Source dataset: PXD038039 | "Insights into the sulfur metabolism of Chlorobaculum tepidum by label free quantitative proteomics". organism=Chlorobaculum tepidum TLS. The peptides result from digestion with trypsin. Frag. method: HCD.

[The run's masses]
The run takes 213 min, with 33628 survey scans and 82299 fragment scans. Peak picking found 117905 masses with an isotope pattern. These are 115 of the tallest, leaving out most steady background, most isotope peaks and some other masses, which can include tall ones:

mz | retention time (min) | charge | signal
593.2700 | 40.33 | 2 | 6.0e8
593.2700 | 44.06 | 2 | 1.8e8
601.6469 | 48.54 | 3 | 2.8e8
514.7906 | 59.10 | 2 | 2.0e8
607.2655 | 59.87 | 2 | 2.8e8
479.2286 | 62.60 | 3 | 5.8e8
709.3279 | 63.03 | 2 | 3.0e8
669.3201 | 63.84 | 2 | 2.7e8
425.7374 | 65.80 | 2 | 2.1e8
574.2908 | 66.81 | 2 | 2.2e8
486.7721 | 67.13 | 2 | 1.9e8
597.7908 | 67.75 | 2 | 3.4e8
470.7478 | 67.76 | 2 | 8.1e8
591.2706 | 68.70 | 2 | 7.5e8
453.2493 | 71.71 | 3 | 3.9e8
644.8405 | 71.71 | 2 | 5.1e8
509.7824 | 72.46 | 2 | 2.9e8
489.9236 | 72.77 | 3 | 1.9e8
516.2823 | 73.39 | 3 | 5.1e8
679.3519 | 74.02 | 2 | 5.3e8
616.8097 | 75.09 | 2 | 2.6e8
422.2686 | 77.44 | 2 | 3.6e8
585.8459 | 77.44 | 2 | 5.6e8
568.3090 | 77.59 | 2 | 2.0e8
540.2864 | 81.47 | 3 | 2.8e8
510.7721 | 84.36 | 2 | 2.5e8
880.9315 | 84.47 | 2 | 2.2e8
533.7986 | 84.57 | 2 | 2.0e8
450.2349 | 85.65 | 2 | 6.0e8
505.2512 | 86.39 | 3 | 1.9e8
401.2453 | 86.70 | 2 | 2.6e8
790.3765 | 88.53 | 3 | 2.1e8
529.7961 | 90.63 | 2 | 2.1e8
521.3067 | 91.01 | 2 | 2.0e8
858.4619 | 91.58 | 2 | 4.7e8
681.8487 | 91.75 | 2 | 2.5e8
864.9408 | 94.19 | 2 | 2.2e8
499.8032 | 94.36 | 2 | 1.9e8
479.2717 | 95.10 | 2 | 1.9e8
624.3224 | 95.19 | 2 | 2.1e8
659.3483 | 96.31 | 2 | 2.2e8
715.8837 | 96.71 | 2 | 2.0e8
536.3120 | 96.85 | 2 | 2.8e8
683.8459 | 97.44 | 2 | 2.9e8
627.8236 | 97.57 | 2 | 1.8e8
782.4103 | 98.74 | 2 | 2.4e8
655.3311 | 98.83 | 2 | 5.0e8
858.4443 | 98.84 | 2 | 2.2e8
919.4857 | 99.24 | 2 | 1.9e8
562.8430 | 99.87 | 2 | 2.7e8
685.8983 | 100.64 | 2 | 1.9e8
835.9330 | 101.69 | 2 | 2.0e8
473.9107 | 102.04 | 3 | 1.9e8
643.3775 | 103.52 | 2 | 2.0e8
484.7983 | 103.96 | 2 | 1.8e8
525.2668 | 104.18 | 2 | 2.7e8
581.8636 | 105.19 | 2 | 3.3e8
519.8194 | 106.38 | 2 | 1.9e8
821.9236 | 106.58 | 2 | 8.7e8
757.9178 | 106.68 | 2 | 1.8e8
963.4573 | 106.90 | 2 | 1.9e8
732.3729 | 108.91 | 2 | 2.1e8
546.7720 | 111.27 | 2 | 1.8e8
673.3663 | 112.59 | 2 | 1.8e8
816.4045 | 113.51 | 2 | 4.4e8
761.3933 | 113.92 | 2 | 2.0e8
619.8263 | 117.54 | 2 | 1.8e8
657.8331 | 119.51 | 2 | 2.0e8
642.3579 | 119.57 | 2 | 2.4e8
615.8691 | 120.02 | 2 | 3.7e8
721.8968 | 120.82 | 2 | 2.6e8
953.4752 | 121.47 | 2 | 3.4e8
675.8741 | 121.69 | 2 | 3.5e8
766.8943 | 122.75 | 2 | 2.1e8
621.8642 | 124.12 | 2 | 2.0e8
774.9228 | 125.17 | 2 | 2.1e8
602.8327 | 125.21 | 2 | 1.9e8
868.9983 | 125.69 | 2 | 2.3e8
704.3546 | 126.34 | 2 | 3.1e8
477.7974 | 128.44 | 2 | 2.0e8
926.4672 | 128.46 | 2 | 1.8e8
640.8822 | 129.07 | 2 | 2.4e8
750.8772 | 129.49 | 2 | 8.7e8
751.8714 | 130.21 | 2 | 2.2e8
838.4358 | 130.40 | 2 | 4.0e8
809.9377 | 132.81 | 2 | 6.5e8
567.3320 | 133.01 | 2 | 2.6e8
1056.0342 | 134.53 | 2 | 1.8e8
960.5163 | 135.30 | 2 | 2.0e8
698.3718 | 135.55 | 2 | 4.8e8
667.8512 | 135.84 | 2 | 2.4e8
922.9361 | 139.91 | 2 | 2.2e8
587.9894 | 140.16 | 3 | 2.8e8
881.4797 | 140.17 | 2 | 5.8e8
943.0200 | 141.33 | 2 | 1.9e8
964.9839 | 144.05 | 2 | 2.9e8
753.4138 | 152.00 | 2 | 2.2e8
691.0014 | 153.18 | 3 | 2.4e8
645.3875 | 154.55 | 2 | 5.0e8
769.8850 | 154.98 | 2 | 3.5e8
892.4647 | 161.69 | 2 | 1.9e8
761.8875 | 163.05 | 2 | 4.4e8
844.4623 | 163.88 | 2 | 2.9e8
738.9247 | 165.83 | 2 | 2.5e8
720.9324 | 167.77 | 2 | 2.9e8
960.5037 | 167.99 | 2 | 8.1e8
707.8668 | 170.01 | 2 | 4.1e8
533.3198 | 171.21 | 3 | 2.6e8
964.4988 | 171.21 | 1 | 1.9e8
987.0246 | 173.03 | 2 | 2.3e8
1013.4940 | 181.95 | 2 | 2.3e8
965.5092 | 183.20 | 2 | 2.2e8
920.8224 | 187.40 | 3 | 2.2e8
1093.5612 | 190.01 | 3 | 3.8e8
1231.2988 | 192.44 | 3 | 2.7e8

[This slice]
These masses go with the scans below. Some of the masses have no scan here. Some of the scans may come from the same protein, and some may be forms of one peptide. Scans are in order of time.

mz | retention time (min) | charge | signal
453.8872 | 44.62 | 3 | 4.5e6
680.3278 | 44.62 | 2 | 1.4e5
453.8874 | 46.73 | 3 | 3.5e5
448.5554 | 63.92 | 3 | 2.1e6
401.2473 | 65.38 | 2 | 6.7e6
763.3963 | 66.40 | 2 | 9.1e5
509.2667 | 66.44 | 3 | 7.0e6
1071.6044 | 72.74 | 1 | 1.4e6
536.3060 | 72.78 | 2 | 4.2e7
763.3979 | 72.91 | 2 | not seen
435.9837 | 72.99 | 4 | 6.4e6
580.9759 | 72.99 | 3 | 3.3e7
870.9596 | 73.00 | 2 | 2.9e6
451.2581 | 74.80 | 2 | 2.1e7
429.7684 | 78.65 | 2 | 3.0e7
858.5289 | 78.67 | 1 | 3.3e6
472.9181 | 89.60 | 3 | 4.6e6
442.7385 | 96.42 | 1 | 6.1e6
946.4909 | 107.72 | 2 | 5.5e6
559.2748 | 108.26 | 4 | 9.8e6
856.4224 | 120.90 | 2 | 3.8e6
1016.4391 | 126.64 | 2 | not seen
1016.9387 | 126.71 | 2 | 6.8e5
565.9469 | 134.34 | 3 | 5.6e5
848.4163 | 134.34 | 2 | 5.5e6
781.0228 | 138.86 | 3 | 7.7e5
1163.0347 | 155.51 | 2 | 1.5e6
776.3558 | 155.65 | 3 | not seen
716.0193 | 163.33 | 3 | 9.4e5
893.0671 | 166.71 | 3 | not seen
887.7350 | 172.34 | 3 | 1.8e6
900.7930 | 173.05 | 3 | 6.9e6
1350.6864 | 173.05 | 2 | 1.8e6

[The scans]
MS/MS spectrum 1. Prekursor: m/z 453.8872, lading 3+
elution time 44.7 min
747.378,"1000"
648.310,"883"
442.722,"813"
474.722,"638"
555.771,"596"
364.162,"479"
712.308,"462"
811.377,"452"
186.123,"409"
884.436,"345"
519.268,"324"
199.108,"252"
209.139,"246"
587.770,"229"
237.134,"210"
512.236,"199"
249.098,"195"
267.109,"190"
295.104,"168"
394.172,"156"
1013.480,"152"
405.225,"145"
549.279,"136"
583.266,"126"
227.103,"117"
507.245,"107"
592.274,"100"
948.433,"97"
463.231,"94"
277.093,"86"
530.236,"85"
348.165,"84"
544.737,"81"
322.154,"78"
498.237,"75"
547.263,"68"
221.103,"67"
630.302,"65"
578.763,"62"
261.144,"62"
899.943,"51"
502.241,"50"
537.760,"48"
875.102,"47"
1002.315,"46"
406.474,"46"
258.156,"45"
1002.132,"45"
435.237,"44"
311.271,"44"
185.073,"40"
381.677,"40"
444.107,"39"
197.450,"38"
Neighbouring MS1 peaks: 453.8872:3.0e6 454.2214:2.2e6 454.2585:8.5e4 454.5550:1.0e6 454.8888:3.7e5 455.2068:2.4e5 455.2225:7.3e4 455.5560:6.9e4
Marked peaks: 322.154 [y2 +M[+15.9949]R], 583.266 [y4 +NF], 712.308 [y5 +E], 811.377 [y6 +V], 948.433 [y7 +H], 474.722 [y7++], 587.770 [y9++ +PE], 186.123 [b2 +GK], 549.279 [b5 +PEH], 258.156 [y2-CH4SO], 405.225 [y3-CH4SO], 519.268 [y4-CH4SO], 648.310 [y5-CH4SO], 747.378 [y6-CH4SO], 884.436 [y7-CH4SO], 442.722 [y7-CH4SO++], 1013.480 [y8-CH4SO], 530.236 [y8-H2O++], 555.771 [y9-CH4SO++], 578.763 [y9-H2O++], 364.162 [internal PEH], 463.231 [internal PEHV], 592.274 [internal PEHVE]
Call: GKPEHVENFM[+15.9949]R (confidence 0.99)
Source protein: Glutamate synthase [NADPH] large chain (gltB, Q8KFC6)

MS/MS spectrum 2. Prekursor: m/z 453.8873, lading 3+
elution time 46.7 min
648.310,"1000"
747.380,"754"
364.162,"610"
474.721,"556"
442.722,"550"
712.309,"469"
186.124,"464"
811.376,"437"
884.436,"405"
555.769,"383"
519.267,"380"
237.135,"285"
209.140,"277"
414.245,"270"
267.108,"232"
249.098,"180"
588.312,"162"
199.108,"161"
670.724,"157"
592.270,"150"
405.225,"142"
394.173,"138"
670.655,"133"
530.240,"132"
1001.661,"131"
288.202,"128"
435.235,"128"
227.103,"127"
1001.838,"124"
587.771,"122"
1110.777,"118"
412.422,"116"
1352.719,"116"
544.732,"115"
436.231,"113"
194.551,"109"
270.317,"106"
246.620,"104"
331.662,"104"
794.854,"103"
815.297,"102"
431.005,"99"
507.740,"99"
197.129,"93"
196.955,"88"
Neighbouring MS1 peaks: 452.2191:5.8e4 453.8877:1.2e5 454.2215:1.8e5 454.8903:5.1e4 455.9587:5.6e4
The same precursor as scan 1, but 2 min later. Recurring here: that scan's b2, y5, y6, y7++ and y9++.
Marked peaks: 712.309 [y5], 811.376 [y6 +V], 474.721 [y7++ +H], 587.771 [y9++ +PE], 186.124 [b2 +GK], 405.225 [y3-CH4SO], 519.267 [y4-CH4SO], 648.310 [y5-CH4SO], 747.380 [y6-CH4SO], 884.436 [y7-CH4SO], 442.722 [y7-CH4SO++], 530.240 [y8-H2O++], 555.769 [y9-CH4SO++], 364.162 [internal PEH], 592.270 [internal PEHVE]
Call: GKPEHVENFM[+15.9949]R (confidence 0.90)
Source protein: Glutamate synthase [NADPH] large chain (gltB, Q8KFC6)

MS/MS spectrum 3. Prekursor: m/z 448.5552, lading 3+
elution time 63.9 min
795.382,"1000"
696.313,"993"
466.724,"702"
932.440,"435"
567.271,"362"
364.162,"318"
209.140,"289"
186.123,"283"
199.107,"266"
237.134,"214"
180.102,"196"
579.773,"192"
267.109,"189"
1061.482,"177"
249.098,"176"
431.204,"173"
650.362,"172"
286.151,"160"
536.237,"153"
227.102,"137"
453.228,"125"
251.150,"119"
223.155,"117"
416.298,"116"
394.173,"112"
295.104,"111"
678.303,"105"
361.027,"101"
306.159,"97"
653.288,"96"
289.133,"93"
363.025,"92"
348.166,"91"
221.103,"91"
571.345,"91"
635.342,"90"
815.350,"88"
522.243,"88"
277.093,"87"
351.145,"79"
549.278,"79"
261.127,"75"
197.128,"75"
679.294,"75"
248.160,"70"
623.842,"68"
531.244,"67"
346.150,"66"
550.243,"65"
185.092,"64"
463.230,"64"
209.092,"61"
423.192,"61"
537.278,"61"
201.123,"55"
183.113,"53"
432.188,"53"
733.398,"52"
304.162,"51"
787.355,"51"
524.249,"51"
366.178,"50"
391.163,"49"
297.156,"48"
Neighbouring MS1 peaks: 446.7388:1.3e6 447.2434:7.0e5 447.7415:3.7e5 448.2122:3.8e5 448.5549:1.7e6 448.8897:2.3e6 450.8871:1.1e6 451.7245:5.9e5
Compared with scan 1, this peptide measures about 16.00 Da lighter. The peaks in common include scan 1's b2 and b5. Moved by the same mass: that scan's y2 to 306.159, y4 to 567.271, y5 to 696.313, y6 to 795.382, y7 to 932.440.
Marked peaks: 306.159 [y2 +MR], 453.228 [y3 +F], 567.271 [y4 +N], 696.313 [y5 +E], 795.382 [y6 +V], 932.440 [y7 +H], 466.724 [y7++], 1061.482 [y8 +E], 531.244 [y8++], 579.773 [y9++ +P], 186.123 [b2 +GK], 549.278 [b5 +PEH], 289.133 [y2-NH3], 550.243 [y4-NH3], 678.303 [y5-H2O], 522.243 [y8-H2O++], 199.107 [internal PE-CO], 209.092 [internal PE-H2O], 209.140 [internal HV-CO], 227.102 [internal PE], 237.134 [internal HV], 249.098 [internal EH-H2O], 267.109 [internal EH], 346.150 [internal PEH-H2O], 348.166 [internal EHV-H2O], 364.162 [internal PEH], 366.178 [internal EHV], 391.163 [internal ENF], 463.230 [internal PEHV]
Call: GKPEHVENFMR (confidence 0.99)
Source protein: Glutamate synthase [NADPH] large chain (gltB, Q8KFC6)

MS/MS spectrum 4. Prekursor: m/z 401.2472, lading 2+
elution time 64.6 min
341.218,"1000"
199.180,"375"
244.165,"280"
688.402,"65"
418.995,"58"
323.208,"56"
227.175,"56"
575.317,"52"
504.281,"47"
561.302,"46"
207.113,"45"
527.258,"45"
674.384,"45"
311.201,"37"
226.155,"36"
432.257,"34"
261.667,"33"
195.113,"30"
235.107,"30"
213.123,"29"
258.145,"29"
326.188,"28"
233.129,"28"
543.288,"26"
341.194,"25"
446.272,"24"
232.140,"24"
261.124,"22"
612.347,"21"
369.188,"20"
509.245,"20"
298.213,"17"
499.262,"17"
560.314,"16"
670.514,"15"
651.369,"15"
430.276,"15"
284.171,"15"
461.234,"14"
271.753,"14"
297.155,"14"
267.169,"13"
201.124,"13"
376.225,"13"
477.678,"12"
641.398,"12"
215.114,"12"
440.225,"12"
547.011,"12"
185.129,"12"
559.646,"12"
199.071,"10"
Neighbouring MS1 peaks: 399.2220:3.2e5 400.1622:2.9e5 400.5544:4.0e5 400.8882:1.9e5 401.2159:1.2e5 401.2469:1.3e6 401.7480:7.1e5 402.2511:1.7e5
Marked peaks: 244.165 [y2 +PK], 341.218 [y3 +P], 504.281 [y4 +Y], 575.317 [y5 +A], 688.402 [y6 +I], 227.175 [b2 +II], 298.213 [b3 +A], 226.155 [y2-H2O], 323.208 [y3-H2O], 199.180 [a2], 185.129 [internal IA], 195.113 [internal PP], 207.113 [internal AY-CO], 233.129 [internal YP-CO], 235.107 [internal AY], 261.124 [internal YP]
Call: IIAYPPK (confidence 0.99)
Source protein: Glutamate synthase [NADPH] large chain (gltB, Q8KFC6)
Probable second peptide in the scan: RPDASLQSIGR (3+, m/z 400.55): 232.140 [y2], 369.188 [b3], 432.257 [y4], 440.225 [b4], 527.258 [b5], 560.314 [y5]

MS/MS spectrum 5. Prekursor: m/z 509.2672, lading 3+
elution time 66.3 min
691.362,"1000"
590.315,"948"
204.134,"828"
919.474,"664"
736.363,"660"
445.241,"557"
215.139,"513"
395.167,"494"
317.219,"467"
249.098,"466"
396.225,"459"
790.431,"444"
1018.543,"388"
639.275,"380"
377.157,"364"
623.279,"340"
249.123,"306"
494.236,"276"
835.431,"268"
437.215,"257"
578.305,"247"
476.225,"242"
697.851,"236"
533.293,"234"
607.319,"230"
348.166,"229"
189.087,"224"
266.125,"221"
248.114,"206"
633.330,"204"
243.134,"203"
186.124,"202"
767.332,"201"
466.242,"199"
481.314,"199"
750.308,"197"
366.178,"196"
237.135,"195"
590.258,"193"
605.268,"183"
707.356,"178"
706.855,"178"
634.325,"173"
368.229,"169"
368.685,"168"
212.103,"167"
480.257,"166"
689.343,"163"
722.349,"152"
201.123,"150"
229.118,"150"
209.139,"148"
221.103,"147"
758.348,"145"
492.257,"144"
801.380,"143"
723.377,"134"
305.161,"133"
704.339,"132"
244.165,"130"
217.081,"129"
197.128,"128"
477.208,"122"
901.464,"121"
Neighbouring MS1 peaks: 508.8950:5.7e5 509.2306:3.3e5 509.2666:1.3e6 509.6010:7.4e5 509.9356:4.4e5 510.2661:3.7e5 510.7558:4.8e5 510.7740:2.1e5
Marked peaks: 204.134 [y2 +GK], 317.219 [y3 +L], 533.293 [y5 +SE], 590.315 [y6 +G], 691.362 [y7 +T], 790.431 [y8 +V], 919.474 [y9 +E], 1018.543 [y10 +V], 578.305 [y11++ +H], 706.855 [y13++ +EQ], 243.134 [b2 +IE], 607.319 [b5 +QHV], 736.363 [b6 +E], 368.685 [b6++], 835.431 [b7 +V], 186.124 [y2-H2O], 901.464 [y9-H2O], 633.330 [y12-H2O++], 697.851 [y13-H2O++], 215.139 [a2], 189.087 [internal SE-CO], 201.123 [internal VT], 209.139 [internal HV-CO], 217.081 [internal SE], 229.118 [internal VE], 237.135 [internal HV], 266.125 [internal QH], 348.166 [internal HVE-H2O], 366.178 [internal HVE], 377.157 [internal EQH-H2O], 395.167 [internal EQH], 494.236 [internal EQHV], 707.356 [y13++ M+1]
Call: IEQHVEVTGSELGK (confidence 0.99)
Source protein: Glutamate synthase [NADPH] large chain (gltB, Q8KFC6)

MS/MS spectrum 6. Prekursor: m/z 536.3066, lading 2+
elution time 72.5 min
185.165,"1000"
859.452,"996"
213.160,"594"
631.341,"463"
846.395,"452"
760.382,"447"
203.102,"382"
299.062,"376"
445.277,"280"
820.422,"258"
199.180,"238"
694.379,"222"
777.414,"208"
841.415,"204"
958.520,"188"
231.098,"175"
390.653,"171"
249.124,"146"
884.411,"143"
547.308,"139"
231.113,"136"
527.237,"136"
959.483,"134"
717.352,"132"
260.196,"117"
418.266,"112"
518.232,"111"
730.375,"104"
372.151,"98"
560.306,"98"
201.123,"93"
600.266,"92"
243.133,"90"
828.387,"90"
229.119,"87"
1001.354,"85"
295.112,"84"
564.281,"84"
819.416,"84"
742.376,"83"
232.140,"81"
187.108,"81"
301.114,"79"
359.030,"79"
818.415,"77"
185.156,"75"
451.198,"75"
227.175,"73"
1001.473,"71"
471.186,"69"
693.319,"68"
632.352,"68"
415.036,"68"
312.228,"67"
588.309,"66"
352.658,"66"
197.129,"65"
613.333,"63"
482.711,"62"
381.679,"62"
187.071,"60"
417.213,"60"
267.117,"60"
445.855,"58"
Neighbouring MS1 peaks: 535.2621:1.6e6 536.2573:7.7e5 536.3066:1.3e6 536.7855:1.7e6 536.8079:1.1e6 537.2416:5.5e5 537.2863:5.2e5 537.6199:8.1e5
Marked peaks: 260.196 [y2 +LK], 445.277 [y4 +GQ], 560.306 [y5 +D], 631.341 [y6 +A], 760.382 [y7 +E], 859.452 [y8 +V], 958.520 [y9 +V], 213.160 [b2 +IV], 312.228 [b3 +V], 613.333 [y6-H2O], 742.376 [y7-H2O], 185.165 [a2], 187.071 [internal AD], 201.123 [internal VE-CO], 229.119 [internal VE], 301.114 [internal DGQ], 372.151 [internal ADGQ]
Call: IVVEADGQLK (confidence 0.99)
Source protein: Glutamate synthase [NADPH] large chain (gltB, Q8KFC6)
Probable second peptide in the scan: ILEEIQDGR (2+, m/z 536.79): 227.175 [b2], 232.140 [y2], 588.309 [y5], 717.352 [y6], 846.395 [y7], 959.483 [y8]

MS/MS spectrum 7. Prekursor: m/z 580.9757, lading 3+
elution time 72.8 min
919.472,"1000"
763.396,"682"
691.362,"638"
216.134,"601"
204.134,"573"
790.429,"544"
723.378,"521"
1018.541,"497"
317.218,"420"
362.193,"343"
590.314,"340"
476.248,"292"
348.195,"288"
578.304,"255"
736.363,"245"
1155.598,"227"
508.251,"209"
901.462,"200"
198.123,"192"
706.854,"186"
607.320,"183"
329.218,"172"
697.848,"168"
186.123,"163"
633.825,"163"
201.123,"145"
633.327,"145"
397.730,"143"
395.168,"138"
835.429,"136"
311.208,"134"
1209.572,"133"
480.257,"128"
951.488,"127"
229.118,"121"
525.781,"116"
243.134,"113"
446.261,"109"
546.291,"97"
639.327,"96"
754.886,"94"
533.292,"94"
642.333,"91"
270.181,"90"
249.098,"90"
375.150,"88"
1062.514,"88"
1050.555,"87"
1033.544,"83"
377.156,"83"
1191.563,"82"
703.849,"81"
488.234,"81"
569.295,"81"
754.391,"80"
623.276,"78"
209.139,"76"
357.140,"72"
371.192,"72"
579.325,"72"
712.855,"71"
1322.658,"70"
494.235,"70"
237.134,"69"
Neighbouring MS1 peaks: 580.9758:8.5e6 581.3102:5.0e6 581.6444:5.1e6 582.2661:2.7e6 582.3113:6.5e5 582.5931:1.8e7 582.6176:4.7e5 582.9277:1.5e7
Against scan 5, the neutral mass is about 215.13 Da heavier. Recurring here: scan 5's y5, y6, y7, y8, y9, y10, y11++ and y13++. Moved by the same mass, divided by the ion's charge: that scan's b6 to 951.488 (b8 here), b6++ to 476.248 (b8++ here), b7 to 1050.555 (b9 here).
Marked peaks: 204.134 [y2 +GK], 317.218 [y3 +L], 446.261 [y4 +E], 533.292 [y5 +S], 590.314 [y6 +G], 691.362 [y7 +T], 790.429 [y8 +V], 919.472 [y9 +E], 1018.541 [y10 +V], 1155.598 [y11 +H], 578.304 [y11++], 642.333 [y12++ +Q], 706.854 [y13++ +E], 763.396 [y14++ +I], 216.134 [b2 +SK], 329.218 [b3 +I], 723.378 [b6 +EQH], 362.193 [b6++], 951.488 [b8 +VE], 476.248 [b8++], 1050.555 [b9 +V], 525.781 [b9++], 712.855 [b13++], 186.123 [y2-H2O], 901.462 [y9-H2O], 633.327 [y12-H2O++], 633.825 [y12-NH3++], 697.848 [y13-H2O++], 754.391 [y14-H2O++], 754.886 [y14-NH3++], 198.123 [b2-H2O], 311.208 [b3-H2O], 569.295 [b5-NH3], 639.327 [b12-H2O++], 703.849 [b13-H2O++], 201.123 [internal VT], 209.139 [internal HV-CO], 229.118 [internal VE], 237.134 [internal HV], 243.134 [internal IE], 371.192 [internal IEQ], 375.150 [internal TGSE], 377.156 [internal EQH-H2O], 395.168 [internal EQH], 494.235 [internal EQHV], 508.251 [internal IEQH]
Call: SKIEQHVEVTGSELGK (confidence 0.99)
Source protein: Glutamate synthase [NADPH] large chain (gltB, Q8KFC6)

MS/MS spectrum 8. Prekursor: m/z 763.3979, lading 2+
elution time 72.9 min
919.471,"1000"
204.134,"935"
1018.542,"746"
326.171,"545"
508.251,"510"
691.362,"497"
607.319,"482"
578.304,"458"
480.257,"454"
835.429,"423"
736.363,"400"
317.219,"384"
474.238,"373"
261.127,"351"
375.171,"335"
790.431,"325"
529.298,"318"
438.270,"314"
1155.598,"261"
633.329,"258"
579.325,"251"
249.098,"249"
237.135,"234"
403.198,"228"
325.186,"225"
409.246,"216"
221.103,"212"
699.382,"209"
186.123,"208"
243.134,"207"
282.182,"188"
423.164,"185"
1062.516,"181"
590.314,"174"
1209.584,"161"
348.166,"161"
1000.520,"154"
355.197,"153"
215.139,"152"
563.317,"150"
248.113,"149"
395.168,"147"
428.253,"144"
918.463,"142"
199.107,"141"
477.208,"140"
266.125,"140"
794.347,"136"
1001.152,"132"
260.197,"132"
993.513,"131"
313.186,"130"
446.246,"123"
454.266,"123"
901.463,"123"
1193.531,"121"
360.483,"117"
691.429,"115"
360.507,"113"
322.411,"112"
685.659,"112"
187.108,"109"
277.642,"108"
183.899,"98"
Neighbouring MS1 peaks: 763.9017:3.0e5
Same neutral mass as scan 5, in a different charge state, but 7 min later. Shared peaks include that scan's y2, y3, y6, y7, y8, y9, y10 and y11++.
Marked peaks: 204.134 [y2 +GK], 317.219 [y3 +L], 590.314 [y6 +GSE], 691.362 [y7 +T], 790.431 [y8 +V], 919.471 [y9 +E], 1018.542 [y10 +V], 1155.598 [y11 +H], 578.304 [y11++], 243.134 [b2 +IE], 508.251 [b4 +QH], 607.319 [b5 +V], 736.363 [b6 +E], 835.429 [b7 +V], 1209.584 [b11], 186.123 [y2-H2O], 187.108 [y2-NH3], 428.253 [y4-H2O], 901.463 [y9-H2O], 633.329 [y12-H2O++], 918.463 [b8-H2O], 1062.516 [b10-H2O], 215.139 [a2], 480.257 [a4], 579.325 [a5], 237.135 [internal HV], 266.125 [internal QH], 395.168 [internal EQH]
Call: IEQHVEVTGSELGK (confidence 0.99)
Source protein: Glutamate synthase [NADPH] large chain (gltB, Q8KFC6)

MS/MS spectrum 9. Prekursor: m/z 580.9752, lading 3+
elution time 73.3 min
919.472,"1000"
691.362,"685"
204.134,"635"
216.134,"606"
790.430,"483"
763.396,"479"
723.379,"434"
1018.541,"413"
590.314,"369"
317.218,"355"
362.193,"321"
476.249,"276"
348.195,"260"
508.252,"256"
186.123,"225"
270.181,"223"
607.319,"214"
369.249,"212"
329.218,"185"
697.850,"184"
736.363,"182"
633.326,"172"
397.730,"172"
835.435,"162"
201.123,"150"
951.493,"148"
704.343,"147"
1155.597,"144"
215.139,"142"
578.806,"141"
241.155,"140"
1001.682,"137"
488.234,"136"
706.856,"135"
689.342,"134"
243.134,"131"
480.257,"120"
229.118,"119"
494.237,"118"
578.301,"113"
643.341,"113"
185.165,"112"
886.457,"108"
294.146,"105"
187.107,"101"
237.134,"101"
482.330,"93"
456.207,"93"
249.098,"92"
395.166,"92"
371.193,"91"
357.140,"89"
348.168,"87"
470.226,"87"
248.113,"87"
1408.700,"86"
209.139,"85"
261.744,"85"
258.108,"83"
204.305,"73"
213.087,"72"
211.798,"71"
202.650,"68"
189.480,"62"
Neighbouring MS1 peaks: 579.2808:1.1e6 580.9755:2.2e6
Same precursor as scan 7. Shared peaks include scan 7's y7, y8, y9, y10, y11, y11++, y13++ and y14++.
Marked peaks: 204.134 [y2 +GK], 317.218 [y3 +L], 590.314 [y6 +GSE], 691.362 [y7 +T], 790.430 [y8 +V], 919.472 [y9 +E], 1018.541 [y10 +V], 1155.597 [y11 +H], 578.301 [y11++], 706.856 [y13++ +EQ], 763.396 [y14++ +I], 216.134 [b2 +SK], 329.218 [b3 +I], 723.379 [b6 +EQH], 362.193 [b6++], 951.493 [b8 +VE], 476.249 [b8++], 186.123 [y2-H2O], 187.107 [y2-NH3], 633.326 [y12-H2O++], 697.850 [y13-H2O++], 704.343 [b13-NH3++], 201.123 [internal VT], 209.139 [internal HV-CO], 215.139 [internal IE-CO], 229.118 [internal VE], 237.134 [internal HV], 243.134 [internal IE], 258.108 [internal EQ], 371.193 [internal IEQ], 395.166 [internal EQH], 494.237 [internal EQHV], 508.252 [internal IEQH], 578.806 [y11++ M+1]
Call: SKIEQHVEVTGSELGK (confidence 0.99)
Source protein: Glutamate synthase [NADPH] large chain (gltB, Q8KFC6)

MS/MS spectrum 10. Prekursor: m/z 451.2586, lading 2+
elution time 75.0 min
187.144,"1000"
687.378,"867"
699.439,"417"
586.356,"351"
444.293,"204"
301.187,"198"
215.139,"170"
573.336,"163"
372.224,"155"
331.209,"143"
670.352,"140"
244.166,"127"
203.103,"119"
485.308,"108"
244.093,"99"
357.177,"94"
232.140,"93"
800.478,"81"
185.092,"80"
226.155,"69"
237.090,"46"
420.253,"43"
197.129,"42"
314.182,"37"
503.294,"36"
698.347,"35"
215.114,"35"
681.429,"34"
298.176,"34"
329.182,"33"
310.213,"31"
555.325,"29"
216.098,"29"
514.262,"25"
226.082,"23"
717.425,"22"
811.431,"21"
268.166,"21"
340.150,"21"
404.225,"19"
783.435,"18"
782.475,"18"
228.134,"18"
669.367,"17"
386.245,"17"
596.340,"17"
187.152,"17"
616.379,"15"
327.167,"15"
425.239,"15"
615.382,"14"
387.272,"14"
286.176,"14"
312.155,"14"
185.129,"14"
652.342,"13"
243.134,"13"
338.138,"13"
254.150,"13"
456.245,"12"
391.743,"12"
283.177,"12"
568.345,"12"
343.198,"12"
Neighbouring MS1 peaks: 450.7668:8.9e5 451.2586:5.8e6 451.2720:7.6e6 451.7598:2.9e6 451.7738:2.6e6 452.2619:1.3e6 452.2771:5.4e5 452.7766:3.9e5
Marked peaks: 232.140 [y2 +GR], 331.209 [y3 +V], 444.293 [y4 +L], 573.336 [y5 +E], 687.378 [y6 +N], 215.139 [b2 +TL], 329.182 [b3 +N], 215.114 [y2-NH3], 314.182 [y3-NH3], 555.325 [y5-H2O], 669.367 [y6-H2O], 670.352 [y6-NH3], 783.435 [y7-NH3], 197.129 [b2-H2O], 312.155 [b3-NH3], 187.144 [a2], 301.187 [a3], 216.098 [internal NE-CO], 226.082 [internal NE-H2O], 228.134 [internal LN], 243.134 [internal EL], 244.093 [internal NE], 357.177 [internal LNE], 456.245 [internal NELV]
Call: TLNELVGR (confidence 0.99)
Source protein: Glutamate synthase [NADPH] large chain (gltB, Q8KFC6)
Probable second peptide in the scan: TTLTLAGPK (2+, m/z 451.27): 203.103 [b2], 244.166 [y2], 372.224 [y4], 485.308 [y5], 586.356 [y6], 699.439 [y7]

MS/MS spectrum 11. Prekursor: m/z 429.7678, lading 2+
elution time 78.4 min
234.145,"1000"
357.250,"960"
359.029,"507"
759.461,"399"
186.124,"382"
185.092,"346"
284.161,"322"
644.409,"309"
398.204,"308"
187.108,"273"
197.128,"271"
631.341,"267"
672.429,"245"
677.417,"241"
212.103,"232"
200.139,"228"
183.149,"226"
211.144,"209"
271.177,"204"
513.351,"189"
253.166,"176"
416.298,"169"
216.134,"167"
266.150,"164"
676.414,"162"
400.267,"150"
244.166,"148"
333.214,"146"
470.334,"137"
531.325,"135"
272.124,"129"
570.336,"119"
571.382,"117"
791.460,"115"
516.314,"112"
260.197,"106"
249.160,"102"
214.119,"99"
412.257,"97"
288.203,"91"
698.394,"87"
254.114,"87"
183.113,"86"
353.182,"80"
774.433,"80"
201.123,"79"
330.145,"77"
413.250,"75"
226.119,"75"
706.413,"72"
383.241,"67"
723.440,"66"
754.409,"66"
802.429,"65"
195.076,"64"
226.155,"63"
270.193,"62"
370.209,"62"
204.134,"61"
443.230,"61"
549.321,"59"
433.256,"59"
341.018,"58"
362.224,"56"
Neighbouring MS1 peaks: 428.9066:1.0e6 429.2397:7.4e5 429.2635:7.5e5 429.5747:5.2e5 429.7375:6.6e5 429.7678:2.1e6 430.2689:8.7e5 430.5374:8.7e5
Marked peaks: 260.197 [y2 +IK], 357.250 [y3 +P], 470.334 [y4 +L], 571.382 [y5 +T], 672.429 [y6 +T], 759.461 [y7 +S], 187.108 [b2 +VS]
Call: VSTTLPIK (confidence 0.99)
Source protein: Glutamate synthase [NADPH] large chain (gltB, Q8KFC6)

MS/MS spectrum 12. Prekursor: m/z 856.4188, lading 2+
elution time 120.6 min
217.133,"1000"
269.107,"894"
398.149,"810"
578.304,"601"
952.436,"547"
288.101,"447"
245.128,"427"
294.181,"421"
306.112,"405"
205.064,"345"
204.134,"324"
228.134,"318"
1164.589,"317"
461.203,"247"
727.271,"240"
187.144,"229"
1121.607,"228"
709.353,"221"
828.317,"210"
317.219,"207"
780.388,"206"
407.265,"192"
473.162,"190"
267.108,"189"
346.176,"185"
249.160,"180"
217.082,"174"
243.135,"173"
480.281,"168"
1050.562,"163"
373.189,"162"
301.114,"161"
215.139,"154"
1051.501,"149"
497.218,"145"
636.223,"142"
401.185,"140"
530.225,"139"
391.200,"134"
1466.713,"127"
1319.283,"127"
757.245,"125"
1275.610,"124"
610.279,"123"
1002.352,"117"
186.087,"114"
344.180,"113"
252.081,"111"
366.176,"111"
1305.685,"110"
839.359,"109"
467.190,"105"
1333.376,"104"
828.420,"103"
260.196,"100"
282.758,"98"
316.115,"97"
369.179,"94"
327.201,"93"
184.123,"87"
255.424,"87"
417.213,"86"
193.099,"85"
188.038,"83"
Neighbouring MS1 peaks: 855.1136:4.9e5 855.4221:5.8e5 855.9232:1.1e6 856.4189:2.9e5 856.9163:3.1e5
Marked peaks: 204.134 [y2 +GK], 317.219 [y3 +I], 480.281 [y4 +Y], 709.353 [y6 +ND], 780.388 [y7 +A], 952.436 [y9 +GD], 1051.501 [y10 +V], 1164.589 [y11 +L], 205.064 [b2 +GM[+15.9949]], 306.112 [b3 +T], 1275.610 [y12-H2O], 288.101 [b3-H2O], 401.185 [b4-H2O], 530.225 [b5-H2O], 301.114 [internal DAN], 344.180 [internal TIE]
Call: GM[+15.9949]TIELVGDANDYIGK (confidence 0.90)
Source protein: Glutamate synthase [NADPH] large chain (gltB, Q8KFC6)

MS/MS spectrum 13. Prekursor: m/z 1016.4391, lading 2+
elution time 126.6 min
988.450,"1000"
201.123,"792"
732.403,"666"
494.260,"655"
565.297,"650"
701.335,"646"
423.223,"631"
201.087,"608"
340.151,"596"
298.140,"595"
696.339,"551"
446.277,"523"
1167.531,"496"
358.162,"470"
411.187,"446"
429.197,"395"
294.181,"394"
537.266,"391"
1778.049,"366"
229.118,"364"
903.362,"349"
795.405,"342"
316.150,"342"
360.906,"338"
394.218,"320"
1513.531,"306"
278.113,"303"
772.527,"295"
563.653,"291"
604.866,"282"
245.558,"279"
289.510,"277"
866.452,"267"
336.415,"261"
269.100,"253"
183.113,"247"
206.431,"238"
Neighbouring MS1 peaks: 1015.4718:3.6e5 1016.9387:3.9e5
Marked peaks: 423.223 [y3 +FEK], 494.260 [y4 +A], 565.297 [y5 +A], 696.339 [y6 +M], 795.405 [y7 +V], 866.452 [y8 +A], 1167.531 [y11 +GDE], 229.118 [b2 +EV], 358.162 [b3 +E], 429.197 [b4 +A], 340.151 [b3-H2O], 411.187 [b4-H2O], 201.123 [a2], 201.087 [internal EA]
Call: EVEAMGM[+15.9949]TGDEAVMAAFEK (confidence 0.90) / EVEAM[+15.9949]GMTGDEAVMAAFEK (confidence 0.10)
Source protein: Glutamate synthase [NADPH] large chain (gltB, Q8KFC6)

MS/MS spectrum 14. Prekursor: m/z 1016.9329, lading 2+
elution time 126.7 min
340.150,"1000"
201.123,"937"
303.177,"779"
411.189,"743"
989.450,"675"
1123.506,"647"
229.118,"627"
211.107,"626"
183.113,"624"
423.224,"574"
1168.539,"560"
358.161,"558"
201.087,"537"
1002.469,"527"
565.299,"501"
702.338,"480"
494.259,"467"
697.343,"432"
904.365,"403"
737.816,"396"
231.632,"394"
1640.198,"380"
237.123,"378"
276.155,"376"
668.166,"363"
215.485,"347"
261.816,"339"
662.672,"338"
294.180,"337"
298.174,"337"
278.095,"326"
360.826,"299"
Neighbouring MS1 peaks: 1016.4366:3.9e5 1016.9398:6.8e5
Marked peaks: 276.155 [y2 +EK], 423.224 [y3 +F], 494.259 [y4 +A], 565.299 [y5 +A], 229.118 [b2 +EV], 358.161 [b3 +E], 211.107 [b2-H2O], 340.150 [b3-H2O], 411.189 [b4-H2O], 201.123 [a2], 201.087 [internal EA]
Call: EVEAMGM[+15.9949]TGDEAVMAAFEK at M+1 (confidence 0.60) / EVEAMGMTGDEAVM[+15.9949]AAFEK at M+1 (confidence 0.15) / EVEAM[+15.9949]GMTGDEAVMAAFEK at M+1 (confidence 0.10)
Source protein: Glutamate synthase [NADPH] large chain (gltB, Q8KFC6)

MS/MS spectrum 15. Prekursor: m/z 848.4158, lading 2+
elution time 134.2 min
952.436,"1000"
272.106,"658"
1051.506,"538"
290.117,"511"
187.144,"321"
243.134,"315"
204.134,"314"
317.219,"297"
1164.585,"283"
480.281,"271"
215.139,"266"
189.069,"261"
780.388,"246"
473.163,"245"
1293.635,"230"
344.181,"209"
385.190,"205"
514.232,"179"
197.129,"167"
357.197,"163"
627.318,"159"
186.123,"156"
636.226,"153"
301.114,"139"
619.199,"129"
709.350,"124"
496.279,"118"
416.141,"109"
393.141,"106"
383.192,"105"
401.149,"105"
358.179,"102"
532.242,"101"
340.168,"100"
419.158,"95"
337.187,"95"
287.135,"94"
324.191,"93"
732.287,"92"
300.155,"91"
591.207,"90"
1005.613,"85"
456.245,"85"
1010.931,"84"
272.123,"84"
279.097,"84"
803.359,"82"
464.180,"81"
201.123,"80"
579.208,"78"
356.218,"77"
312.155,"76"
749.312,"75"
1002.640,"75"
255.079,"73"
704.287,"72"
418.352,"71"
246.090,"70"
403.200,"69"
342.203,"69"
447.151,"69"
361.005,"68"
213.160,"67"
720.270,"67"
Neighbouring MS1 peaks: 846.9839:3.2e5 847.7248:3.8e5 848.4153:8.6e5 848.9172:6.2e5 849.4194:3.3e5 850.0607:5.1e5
Against scan 12, this peptide measures about 16.01 Da lighter. Shared peaks include that scan's y2, y3, y4, y6, y7, y9, y10 and y11.
Marked peaks: 204.134 [y2 +GK], 317.219 [y3 +I], 480.281 [y4 +Y], 709.350 [y6 +ND], 780.388 [y7 +A], 952.436 [y9 +GD], 1051.506 [y10 +V], 1164.585 [y11 +L], 1293.635 [y12 +E], 189.069 [b2 +GM], 290.117 [b3 +T], 403.200 [b4 +I], 532.242 [b5 +E], 186.123 [y2-H2O], 272.106 [b3-H2O], 385.190 [b4-H2O], 514.232 [b5-H2O], 627.318 [b6-H2O], 187.144 [internal TI-CO], 197.129 [internal TI-H2O], 213.160 [internal LV], 215.139 [internal TI], 243.134 [internal IE], 272.123 [internal VGD], 279.097 [internal DY], 301.114 [internal DAN], 324.191 [internal ELV-H2O], 342.203 [internal ELV], 344.181 [internal TIE], 356.218 [internal IEL], 393.141 [internal NDY], 416.141 [internal DAND], 464.180 [internal ANDY]
Call: GMTIELVGDANDYIGK (confidence 0.99)
Source protein: Glutamate synthase [NADPH] large chain (gltB, Q8KFC6)

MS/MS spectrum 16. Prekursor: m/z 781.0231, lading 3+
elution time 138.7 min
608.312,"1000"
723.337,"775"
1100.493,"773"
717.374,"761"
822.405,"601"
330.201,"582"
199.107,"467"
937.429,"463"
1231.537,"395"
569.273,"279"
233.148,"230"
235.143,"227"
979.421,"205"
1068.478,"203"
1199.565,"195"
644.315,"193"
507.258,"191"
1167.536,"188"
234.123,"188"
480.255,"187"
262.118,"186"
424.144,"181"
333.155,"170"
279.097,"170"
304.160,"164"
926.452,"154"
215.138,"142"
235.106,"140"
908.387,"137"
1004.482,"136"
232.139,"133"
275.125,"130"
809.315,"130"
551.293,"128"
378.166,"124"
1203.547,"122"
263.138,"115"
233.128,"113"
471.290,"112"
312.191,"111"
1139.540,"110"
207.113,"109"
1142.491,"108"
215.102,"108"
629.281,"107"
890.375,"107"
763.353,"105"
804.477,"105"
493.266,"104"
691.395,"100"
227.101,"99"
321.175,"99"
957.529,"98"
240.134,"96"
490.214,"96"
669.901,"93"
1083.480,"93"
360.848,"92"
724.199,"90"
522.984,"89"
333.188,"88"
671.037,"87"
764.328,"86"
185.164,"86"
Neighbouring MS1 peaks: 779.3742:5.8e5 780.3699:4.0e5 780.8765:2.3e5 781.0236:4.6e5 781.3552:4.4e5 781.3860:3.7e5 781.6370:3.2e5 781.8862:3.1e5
Marked peaks: 232.139 [y2 +GR], 333.188 [y3 +T], 480.255 [y4 +F], 551.293 [y5 +A], 608.312 [y6 +G], 723.337 [y7 +D], 822.405 [y8 +V], 937.429 [y9 +D], 1100.493 [y10 +Y], 1199.565 [y11 +V], 262.118 [b2 +NF], 333.155 [b3 +A], 809.315 [b9], 908.387 [b10 +V], 979.421 [b11 +A], 1142.491 [b12 +Y], 1083.480 [y10-NH3], 890.375 [b10-H2O], 234.123 [a2], 207.113 [internal AY-CO], 215.102 [internal DV], 235.106 [internal AY], 235.143 [internal YV-CO], 263.138 [internal YV], 279.097 [internal YD], 378.166 [internal VYD]
Call: NFAAGM[+15.9949]SGGVAYVYDVDGAFTGR (confidence 0.99)
Source protein: Glutamate synthase [NADPH] large chain (gltB, Q8KFC6)
Probable second peptide in the scan: KPGFFNM[+15.9949]TEYPTL (2+, m/z 780.87): 233.148 [y2], 330.201 [y3], 493.266 [y4], 1068.478 [b9], 1231.537 [b10]

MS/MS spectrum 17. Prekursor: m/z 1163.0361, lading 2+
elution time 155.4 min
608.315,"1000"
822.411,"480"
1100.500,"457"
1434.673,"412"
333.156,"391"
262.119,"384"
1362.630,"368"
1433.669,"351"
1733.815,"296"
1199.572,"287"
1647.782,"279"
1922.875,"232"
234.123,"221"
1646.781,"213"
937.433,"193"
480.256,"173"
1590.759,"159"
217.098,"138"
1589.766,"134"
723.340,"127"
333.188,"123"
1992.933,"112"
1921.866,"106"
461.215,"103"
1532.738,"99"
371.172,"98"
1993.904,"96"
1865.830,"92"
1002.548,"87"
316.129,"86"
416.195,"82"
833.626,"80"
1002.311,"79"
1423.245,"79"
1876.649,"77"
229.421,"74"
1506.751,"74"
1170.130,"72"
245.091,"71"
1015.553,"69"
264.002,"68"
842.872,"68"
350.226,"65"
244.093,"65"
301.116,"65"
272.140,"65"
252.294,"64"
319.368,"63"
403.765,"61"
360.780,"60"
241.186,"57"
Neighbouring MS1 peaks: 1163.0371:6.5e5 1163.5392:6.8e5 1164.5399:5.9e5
Relative to scan 16, this peptide measures about 15.99 Da lighter. The peaks in common include that scan's y3, y4, y6, y7, y8, y9, y10 and y11.
Marked peaks: 333.188 [y3 +TGR], 480.256 [y4 +F], 608.315 [y6 +GA], 723.340 [y7 +D], 822.411 [y8 +V], 937.433 [y9 +D], 1100.500 [y10 +Y], 1199.572 [y11 +V], 1362.630 [y12 +Y], 1433.669 [y13 +A], 1532.738 [y14 +V], 1589.766 [y15 +G], 1646.781 [y16 +G], 1733.815 [y17 +S], 1921.866 [y19 +GM], 262.119 [b2 +NF], 333.156 [b3 +A], 461.215 [b5 +AG], 245.091 [b2-NH3], 316.129 [b3-NH3], 234.123 [a2], 244.093 [internal DGA], 1434.673 [y13 M+1], 1590.759 [y15 M+1], 1647.782 [y16 M+1], 1922.875 [y19 M+1]
Call: NFAAGMSGGVAYVYDVDGAFTGR (confidence 0.99)
Source protein: Glutamate synthase [NADPH] large chain (gltB, Q8KFC6)

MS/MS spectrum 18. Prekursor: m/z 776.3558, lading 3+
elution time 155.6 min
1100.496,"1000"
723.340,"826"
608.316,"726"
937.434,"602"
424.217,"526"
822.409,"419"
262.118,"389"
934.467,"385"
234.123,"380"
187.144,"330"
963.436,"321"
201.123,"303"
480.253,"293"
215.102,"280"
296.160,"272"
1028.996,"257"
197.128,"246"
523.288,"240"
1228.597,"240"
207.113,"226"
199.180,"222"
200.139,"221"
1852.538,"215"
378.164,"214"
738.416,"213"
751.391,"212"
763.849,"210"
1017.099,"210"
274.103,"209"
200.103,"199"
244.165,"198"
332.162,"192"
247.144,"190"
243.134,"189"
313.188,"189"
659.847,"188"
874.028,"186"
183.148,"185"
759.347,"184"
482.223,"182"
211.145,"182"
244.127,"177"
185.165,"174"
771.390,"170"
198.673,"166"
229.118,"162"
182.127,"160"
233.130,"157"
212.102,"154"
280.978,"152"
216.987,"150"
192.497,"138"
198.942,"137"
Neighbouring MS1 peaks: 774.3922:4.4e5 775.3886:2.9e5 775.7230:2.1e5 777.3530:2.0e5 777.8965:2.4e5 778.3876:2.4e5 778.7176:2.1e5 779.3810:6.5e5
Marked peaks: 480.253 [y4], 608.316 [y6 +GA], 723.340 [y7 +D], 822.409 [y8 +V], 937.434 [y9 +D], 1100.496 [y10 +Y], 262.118 [b2 +NF], 963.436 [b11], 234.123 [a2], 200.103 [internal AAG], 378.164 [internal VYD]
Call: NFAAGMSGGVAYVYDVDGAFTGR at M+2 (confidence 0.90)
Source protein: Glutamate synthase [NADPH] large chain (gltB, Q8KFC6)

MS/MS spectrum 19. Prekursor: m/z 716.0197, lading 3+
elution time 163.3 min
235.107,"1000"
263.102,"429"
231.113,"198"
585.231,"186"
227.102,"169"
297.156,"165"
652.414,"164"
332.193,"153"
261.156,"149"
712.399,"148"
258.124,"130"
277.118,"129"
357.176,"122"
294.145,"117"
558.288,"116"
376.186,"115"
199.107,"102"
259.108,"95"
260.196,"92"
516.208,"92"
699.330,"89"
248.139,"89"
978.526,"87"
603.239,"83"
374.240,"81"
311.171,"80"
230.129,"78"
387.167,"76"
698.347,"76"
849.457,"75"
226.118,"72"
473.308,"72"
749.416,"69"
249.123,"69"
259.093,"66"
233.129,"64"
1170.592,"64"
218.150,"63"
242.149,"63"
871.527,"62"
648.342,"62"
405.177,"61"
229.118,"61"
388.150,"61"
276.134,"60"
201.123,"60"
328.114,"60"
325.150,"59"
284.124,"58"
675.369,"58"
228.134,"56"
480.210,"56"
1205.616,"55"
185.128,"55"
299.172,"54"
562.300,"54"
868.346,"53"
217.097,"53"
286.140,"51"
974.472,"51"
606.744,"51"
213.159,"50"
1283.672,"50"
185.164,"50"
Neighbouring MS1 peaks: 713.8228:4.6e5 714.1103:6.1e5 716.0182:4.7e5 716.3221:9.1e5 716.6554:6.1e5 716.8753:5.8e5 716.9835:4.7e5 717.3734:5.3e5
Marked peaks: none made
Call: unassigned

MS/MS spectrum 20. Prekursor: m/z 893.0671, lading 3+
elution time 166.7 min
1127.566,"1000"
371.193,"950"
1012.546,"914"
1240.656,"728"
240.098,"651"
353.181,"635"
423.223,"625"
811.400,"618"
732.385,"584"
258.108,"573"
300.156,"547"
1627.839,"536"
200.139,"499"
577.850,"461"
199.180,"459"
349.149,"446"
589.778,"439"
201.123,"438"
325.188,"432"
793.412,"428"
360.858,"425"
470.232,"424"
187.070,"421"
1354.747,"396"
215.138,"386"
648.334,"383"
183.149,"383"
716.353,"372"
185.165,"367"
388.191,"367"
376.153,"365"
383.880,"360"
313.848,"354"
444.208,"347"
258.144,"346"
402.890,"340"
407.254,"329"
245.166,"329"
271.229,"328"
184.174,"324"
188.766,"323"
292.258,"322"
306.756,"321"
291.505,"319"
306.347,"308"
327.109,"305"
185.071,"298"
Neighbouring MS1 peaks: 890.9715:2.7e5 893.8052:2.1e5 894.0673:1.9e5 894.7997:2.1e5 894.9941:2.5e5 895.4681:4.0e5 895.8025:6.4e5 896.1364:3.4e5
Marked peaks: 423.223 [y3 +FEK], 811.400 [y7], 300.156 [b3 +AID], 371.193 [b4 +A], 258.144 [y2-H2O], 648.334 [y6-CH4SO], 353.181 [b4-H2O]
Call: AIDAMKEVEAMGM[+15.9949]TGDEAVM[+15.9949]AAFEK (confidence 0.25) / AIDAMKEVEAM[+15.9949]GMTGDEAVM[+15.9949]AAFEK (confidence 0.25)
Source protein: Glutamate synthase [NADPH] large chain (gltB, Q8KFC6), if the peptide is right

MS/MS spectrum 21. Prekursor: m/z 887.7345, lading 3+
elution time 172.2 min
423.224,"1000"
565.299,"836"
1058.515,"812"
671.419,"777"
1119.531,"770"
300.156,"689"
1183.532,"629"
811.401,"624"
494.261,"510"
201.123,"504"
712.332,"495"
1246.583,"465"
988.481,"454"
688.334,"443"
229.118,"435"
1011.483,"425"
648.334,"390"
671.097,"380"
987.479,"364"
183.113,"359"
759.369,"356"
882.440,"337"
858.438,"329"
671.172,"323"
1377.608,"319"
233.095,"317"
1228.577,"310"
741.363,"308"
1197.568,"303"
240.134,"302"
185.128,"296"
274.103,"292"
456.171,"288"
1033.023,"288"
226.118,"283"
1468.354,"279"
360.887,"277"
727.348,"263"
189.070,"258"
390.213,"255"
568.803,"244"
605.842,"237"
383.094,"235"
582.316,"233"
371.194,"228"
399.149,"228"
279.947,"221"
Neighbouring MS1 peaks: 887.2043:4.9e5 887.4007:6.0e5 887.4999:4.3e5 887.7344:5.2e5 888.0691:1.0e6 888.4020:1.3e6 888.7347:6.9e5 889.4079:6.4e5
Against scan 13, this peptide measures about 629.32 Da heavier. The peaks in common include scan 13's y3, y4 and y5. Moved by the same mass: that scan's b2 to 858.438 (b8 here), b3 to 987.479 (b9 here), b4 to 1058.515 (b10 here).
Marked peaks: 423.224 [y3 +FEK], 494.261 [y4 +A], 565.299 [y5 +A], 712.332 [y6 +M[+15.9949]], 811.401 [y7 +V], 882.440 [y8 +A], 1011.483 [y9 +E], 1183.532 [y11 +GD], 185.128 [b2 +AI], 300.156 [b3 +D], 371.194 [b4 +A], 759.369 [b7 +MKE], 858.438 [b8 +V], 987.479 [b9 +E], 1058.515 [b10 +A], 1246.583 [b12 +MG], 1377.608 [b13 +M], 648.334 [y6-CH4SO], 1119.531 [y11-CH4SO], 741.363 [b7-H2O], 1228.577 [b12-H2O], 189.070 [internal MG], 201.123 [internal ID-CO], 229.118 [internal ID], 233.095 [internal MT], 274.103 [internal TGD]
Call: AIDAMKEVEAMGMTGDEAVM[+15.9949]AAFEK (confidence 0.99)
Source protein: Glutamate synthase [NADPH] large chain (gltB, Q8KFC6)

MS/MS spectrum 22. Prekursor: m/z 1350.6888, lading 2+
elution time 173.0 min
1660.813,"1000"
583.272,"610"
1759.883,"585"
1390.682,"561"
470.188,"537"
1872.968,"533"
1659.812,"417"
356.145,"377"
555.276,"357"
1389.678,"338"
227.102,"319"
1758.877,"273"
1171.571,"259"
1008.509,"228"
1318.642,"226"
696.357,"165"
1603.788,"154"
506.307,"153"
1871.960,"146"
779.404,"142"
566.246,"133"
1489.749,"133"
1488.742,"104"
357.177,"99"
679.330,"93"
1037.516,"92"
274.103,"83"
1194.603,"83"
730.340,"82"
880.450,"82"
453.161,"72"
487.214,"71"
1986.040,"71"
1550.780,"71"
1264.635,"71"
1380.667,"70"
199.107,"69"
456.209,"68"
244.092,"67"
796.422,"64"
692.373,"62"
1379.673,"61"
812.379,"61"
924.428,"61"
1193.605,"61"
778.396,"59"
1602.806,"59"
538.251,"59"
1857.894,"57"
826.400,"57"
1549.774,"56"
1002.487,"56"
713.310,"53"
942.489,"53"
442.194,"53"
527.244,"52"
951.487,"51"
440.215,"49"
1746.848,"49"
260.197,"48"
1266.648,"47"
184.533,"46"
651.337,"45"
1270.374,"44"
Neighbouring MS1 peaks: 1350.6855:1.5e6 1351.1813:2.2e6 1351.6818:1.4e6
Marked peaks: 506.307 [y4], 692.373 [y6 +GE], 779.404 [y7 +S], 880.450 [y8 +T], 951.487 [y9 +A], 1008.509 [y10 +G], 1171.571 [y11 +Y], 1318.642 [y12 +F], 1389.678 [y13 +A], 1488.742 [y14 +V], 1659.812 [y16 +GN], 1758.877 [y17 +V], 1871.960 [y18 +I], 942.489 [b8], 812.379 [b7-NH3], 1194.603 [b11-H2O], 274.103 [internal SGE], 356.145 [internal PEE], 357.177 [internal ENI], 470.188 [internal PEEN], 583.272 [internal PEENI], 696.357 [internal PEENII], 1390.682 [y13 M+1], 1489.749 [y14 M+1]
Call: FVPEENIIVGNVAFYGATSGEAFIR (confidence 0.99)
Source protein: Glutamate synthase [NADPH] large chain (gltB, Q8KFC6)

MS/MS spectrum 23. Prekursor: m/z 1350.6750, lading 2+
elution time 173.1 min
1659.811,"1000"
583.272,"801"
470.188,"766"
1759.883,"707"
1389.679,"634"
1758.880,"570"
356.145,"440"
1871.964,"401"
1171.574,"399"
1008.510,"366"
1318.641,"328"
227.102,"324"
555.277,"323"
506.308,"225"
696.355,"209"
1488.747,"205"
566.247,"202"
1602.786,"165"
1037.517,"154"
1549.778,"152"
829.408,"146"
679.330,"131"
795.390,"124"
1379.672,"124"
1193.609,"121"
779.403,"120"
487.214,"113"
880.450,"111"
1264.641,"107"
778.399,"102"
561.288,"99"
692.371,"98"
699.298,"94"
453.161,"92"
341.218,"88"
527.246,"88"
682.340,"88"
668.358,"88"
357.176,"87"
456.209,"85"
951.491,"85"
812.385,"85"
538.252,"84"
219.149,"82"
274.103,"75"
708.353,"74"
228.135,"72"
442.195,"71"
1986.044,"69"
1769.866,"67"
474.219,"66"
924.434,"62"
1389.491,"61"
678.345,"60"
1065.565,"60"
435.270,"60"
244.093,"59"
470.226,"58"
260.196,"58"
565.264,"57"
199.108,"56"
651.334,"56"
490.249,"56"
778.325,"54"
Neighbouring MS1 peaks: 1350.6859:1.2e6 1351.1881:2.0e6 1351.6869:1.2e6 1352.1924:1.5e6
The same precursor as scan 22 and at about the same time. The peaks in common include scan 22's y10, y11, y12, y13, y14, y16, y17 and y18.
Marked peaks: 435.270 [y3 +FIR], 506.308 [y4 +A], 692.371 [y6 +GE], 779.403 [y7 +S], 880.450 [y8 +T], 951.491 [y9 +A], 1008.510 [y10 +G], 1171.574 [y11 +Y], 1318.641 [y12 +F], 1389.679 [y13 +A], 1488.747 [y14 +V], 1602.786 [y15 +N], 1659.811 [y16 +G], 1758.880 [y17 +V], 1871.964 [y18 +I], 829.408 [b7], 699.298 [b6-NH3], 812.385 [b7-NH3], 219.149 [a2], 199.108 [internal PE-CO], 227.102 [internal PE], 228.135 [internal NI], 244.093 [internal EN], 274.103 [internal SGE], 341.218 [internal NII], 356.145 [internal PEE], 357.176 [internal ENI], 470.188 [internal PEEN], 583.272 [internal PEENI], 696.355 [internal PEENII], 1759.883 [y17 M+1]
Call: FVPEENIIVGNVAFYGATSGEAFIR (confidence 0.90)
Source protein: Glutamate synthase [NADPH] large chain (gltB, Q8KFC6)

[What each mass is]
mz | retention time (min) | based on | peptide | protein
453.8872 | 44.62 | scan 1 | GKPEHVENFM[+15.9949]R | gltB
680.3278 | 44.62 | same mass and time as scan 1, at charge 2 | GKPEHVENFM[+15.9949]R | gltB
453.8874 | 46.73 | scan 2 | GKPEHVENFM[+15.9949]R | gltB
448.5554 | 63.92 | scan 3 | GKPEHVENFMR | gltB
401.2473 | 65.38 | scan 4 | IIAYPPK | gltB
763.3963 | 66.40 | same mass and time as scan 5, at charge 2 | IEQHVEVTGSELGK | gltB
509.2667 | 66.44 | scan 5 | IEQHVEVTGSELGK | gltB
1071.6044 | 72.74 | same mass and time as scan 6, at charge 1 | IVVEADGQLK | gltB
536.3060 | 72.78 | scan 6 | IVVEADGQLK | gltB
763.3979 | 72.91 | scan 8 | IEQHVEVTGSELGK | gltB
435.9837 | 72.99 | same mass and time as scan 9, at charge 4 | SKIEQHVEVTGSELGK | gltB
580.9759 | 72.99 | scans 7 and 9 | SKIEQHVEVTGSELGK | gltB
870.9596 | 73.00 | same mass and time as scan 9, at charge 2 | SKIEQHVEVTGSELGK | gltB
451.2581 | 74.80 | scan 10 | TLNELVGR | gltB
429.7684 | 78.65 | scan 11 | VSTTLPIK | gltB
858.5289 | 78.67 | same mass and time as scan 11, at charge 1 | VSTTLPIK | gltB
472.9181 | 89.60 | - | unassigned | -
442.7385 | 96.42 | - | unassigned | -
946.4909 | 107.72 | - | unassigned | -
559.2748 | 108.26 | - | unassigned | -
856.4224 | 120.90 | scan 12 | GM[+15.9949]TIELVGDANDYIGK | gltB
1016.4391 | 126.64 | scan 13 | EVEAMGM[+15.9949]TGDEAVMAAFEK (site uncertain) | gltB
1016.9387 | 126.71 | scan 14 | EVEAMGM[+15.9949]TGDEAVMAAFEK at M+1 (site uncertain) | gltB
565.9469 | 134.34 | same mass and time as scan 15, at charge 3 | GMTIELVGDANDYIGK | gltB
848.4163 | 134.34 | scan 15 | GMTIELVGDANDYIGK | gltB
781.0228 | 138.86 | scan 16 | NFAAGM[+15.9949]SGGVAYVYDVDGAFTGR | gltB
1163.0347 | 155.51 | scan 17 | NFAAGMSGGVAYVYDVDGAFTGR | gltB
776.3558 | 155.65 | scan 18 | NFAAGMSGGVAYVYDVDGAFTGR at M+2 | gltB
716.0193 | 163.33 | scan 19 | unassigned | -
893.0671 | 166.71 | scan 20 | AIDAMKEVEAMGM[+15.9949]TGDEAVM[+15.9949]AAFEK (only a guess) | gltB, if the peptide is right
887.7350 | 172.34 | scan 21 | AIDAMKEVEAMGMTGDEAVM[+15.9949]AAFEK | gltB
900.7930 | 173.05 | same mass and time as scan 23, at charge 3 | FVPEENIIVGNVAFYGATSGEAFIR | gltB
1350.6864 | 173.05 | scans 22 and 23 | FVPEENIIVGNVAFYGATSGEAFIR | gltB

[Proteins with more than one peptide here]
- Scans 1, 2, 3, 4, 5, 6, 7, 8, 9, 10, 11, 12, 13, 14, 15, 16, 17, 18, 21, 22 and 23: 12 peptides of Glutamate synthase [NADPH] large chain (gltB, Q8KFC6). These scans cover residues 1100-1109, 1165-1175, 1192-1199, 1267-1274, 1321-1336, 1343-1349, 1353-1377, 1420-1442, 1464-1479 and 1503-1527 of its 1538 residues. Scan 20 may belong here too.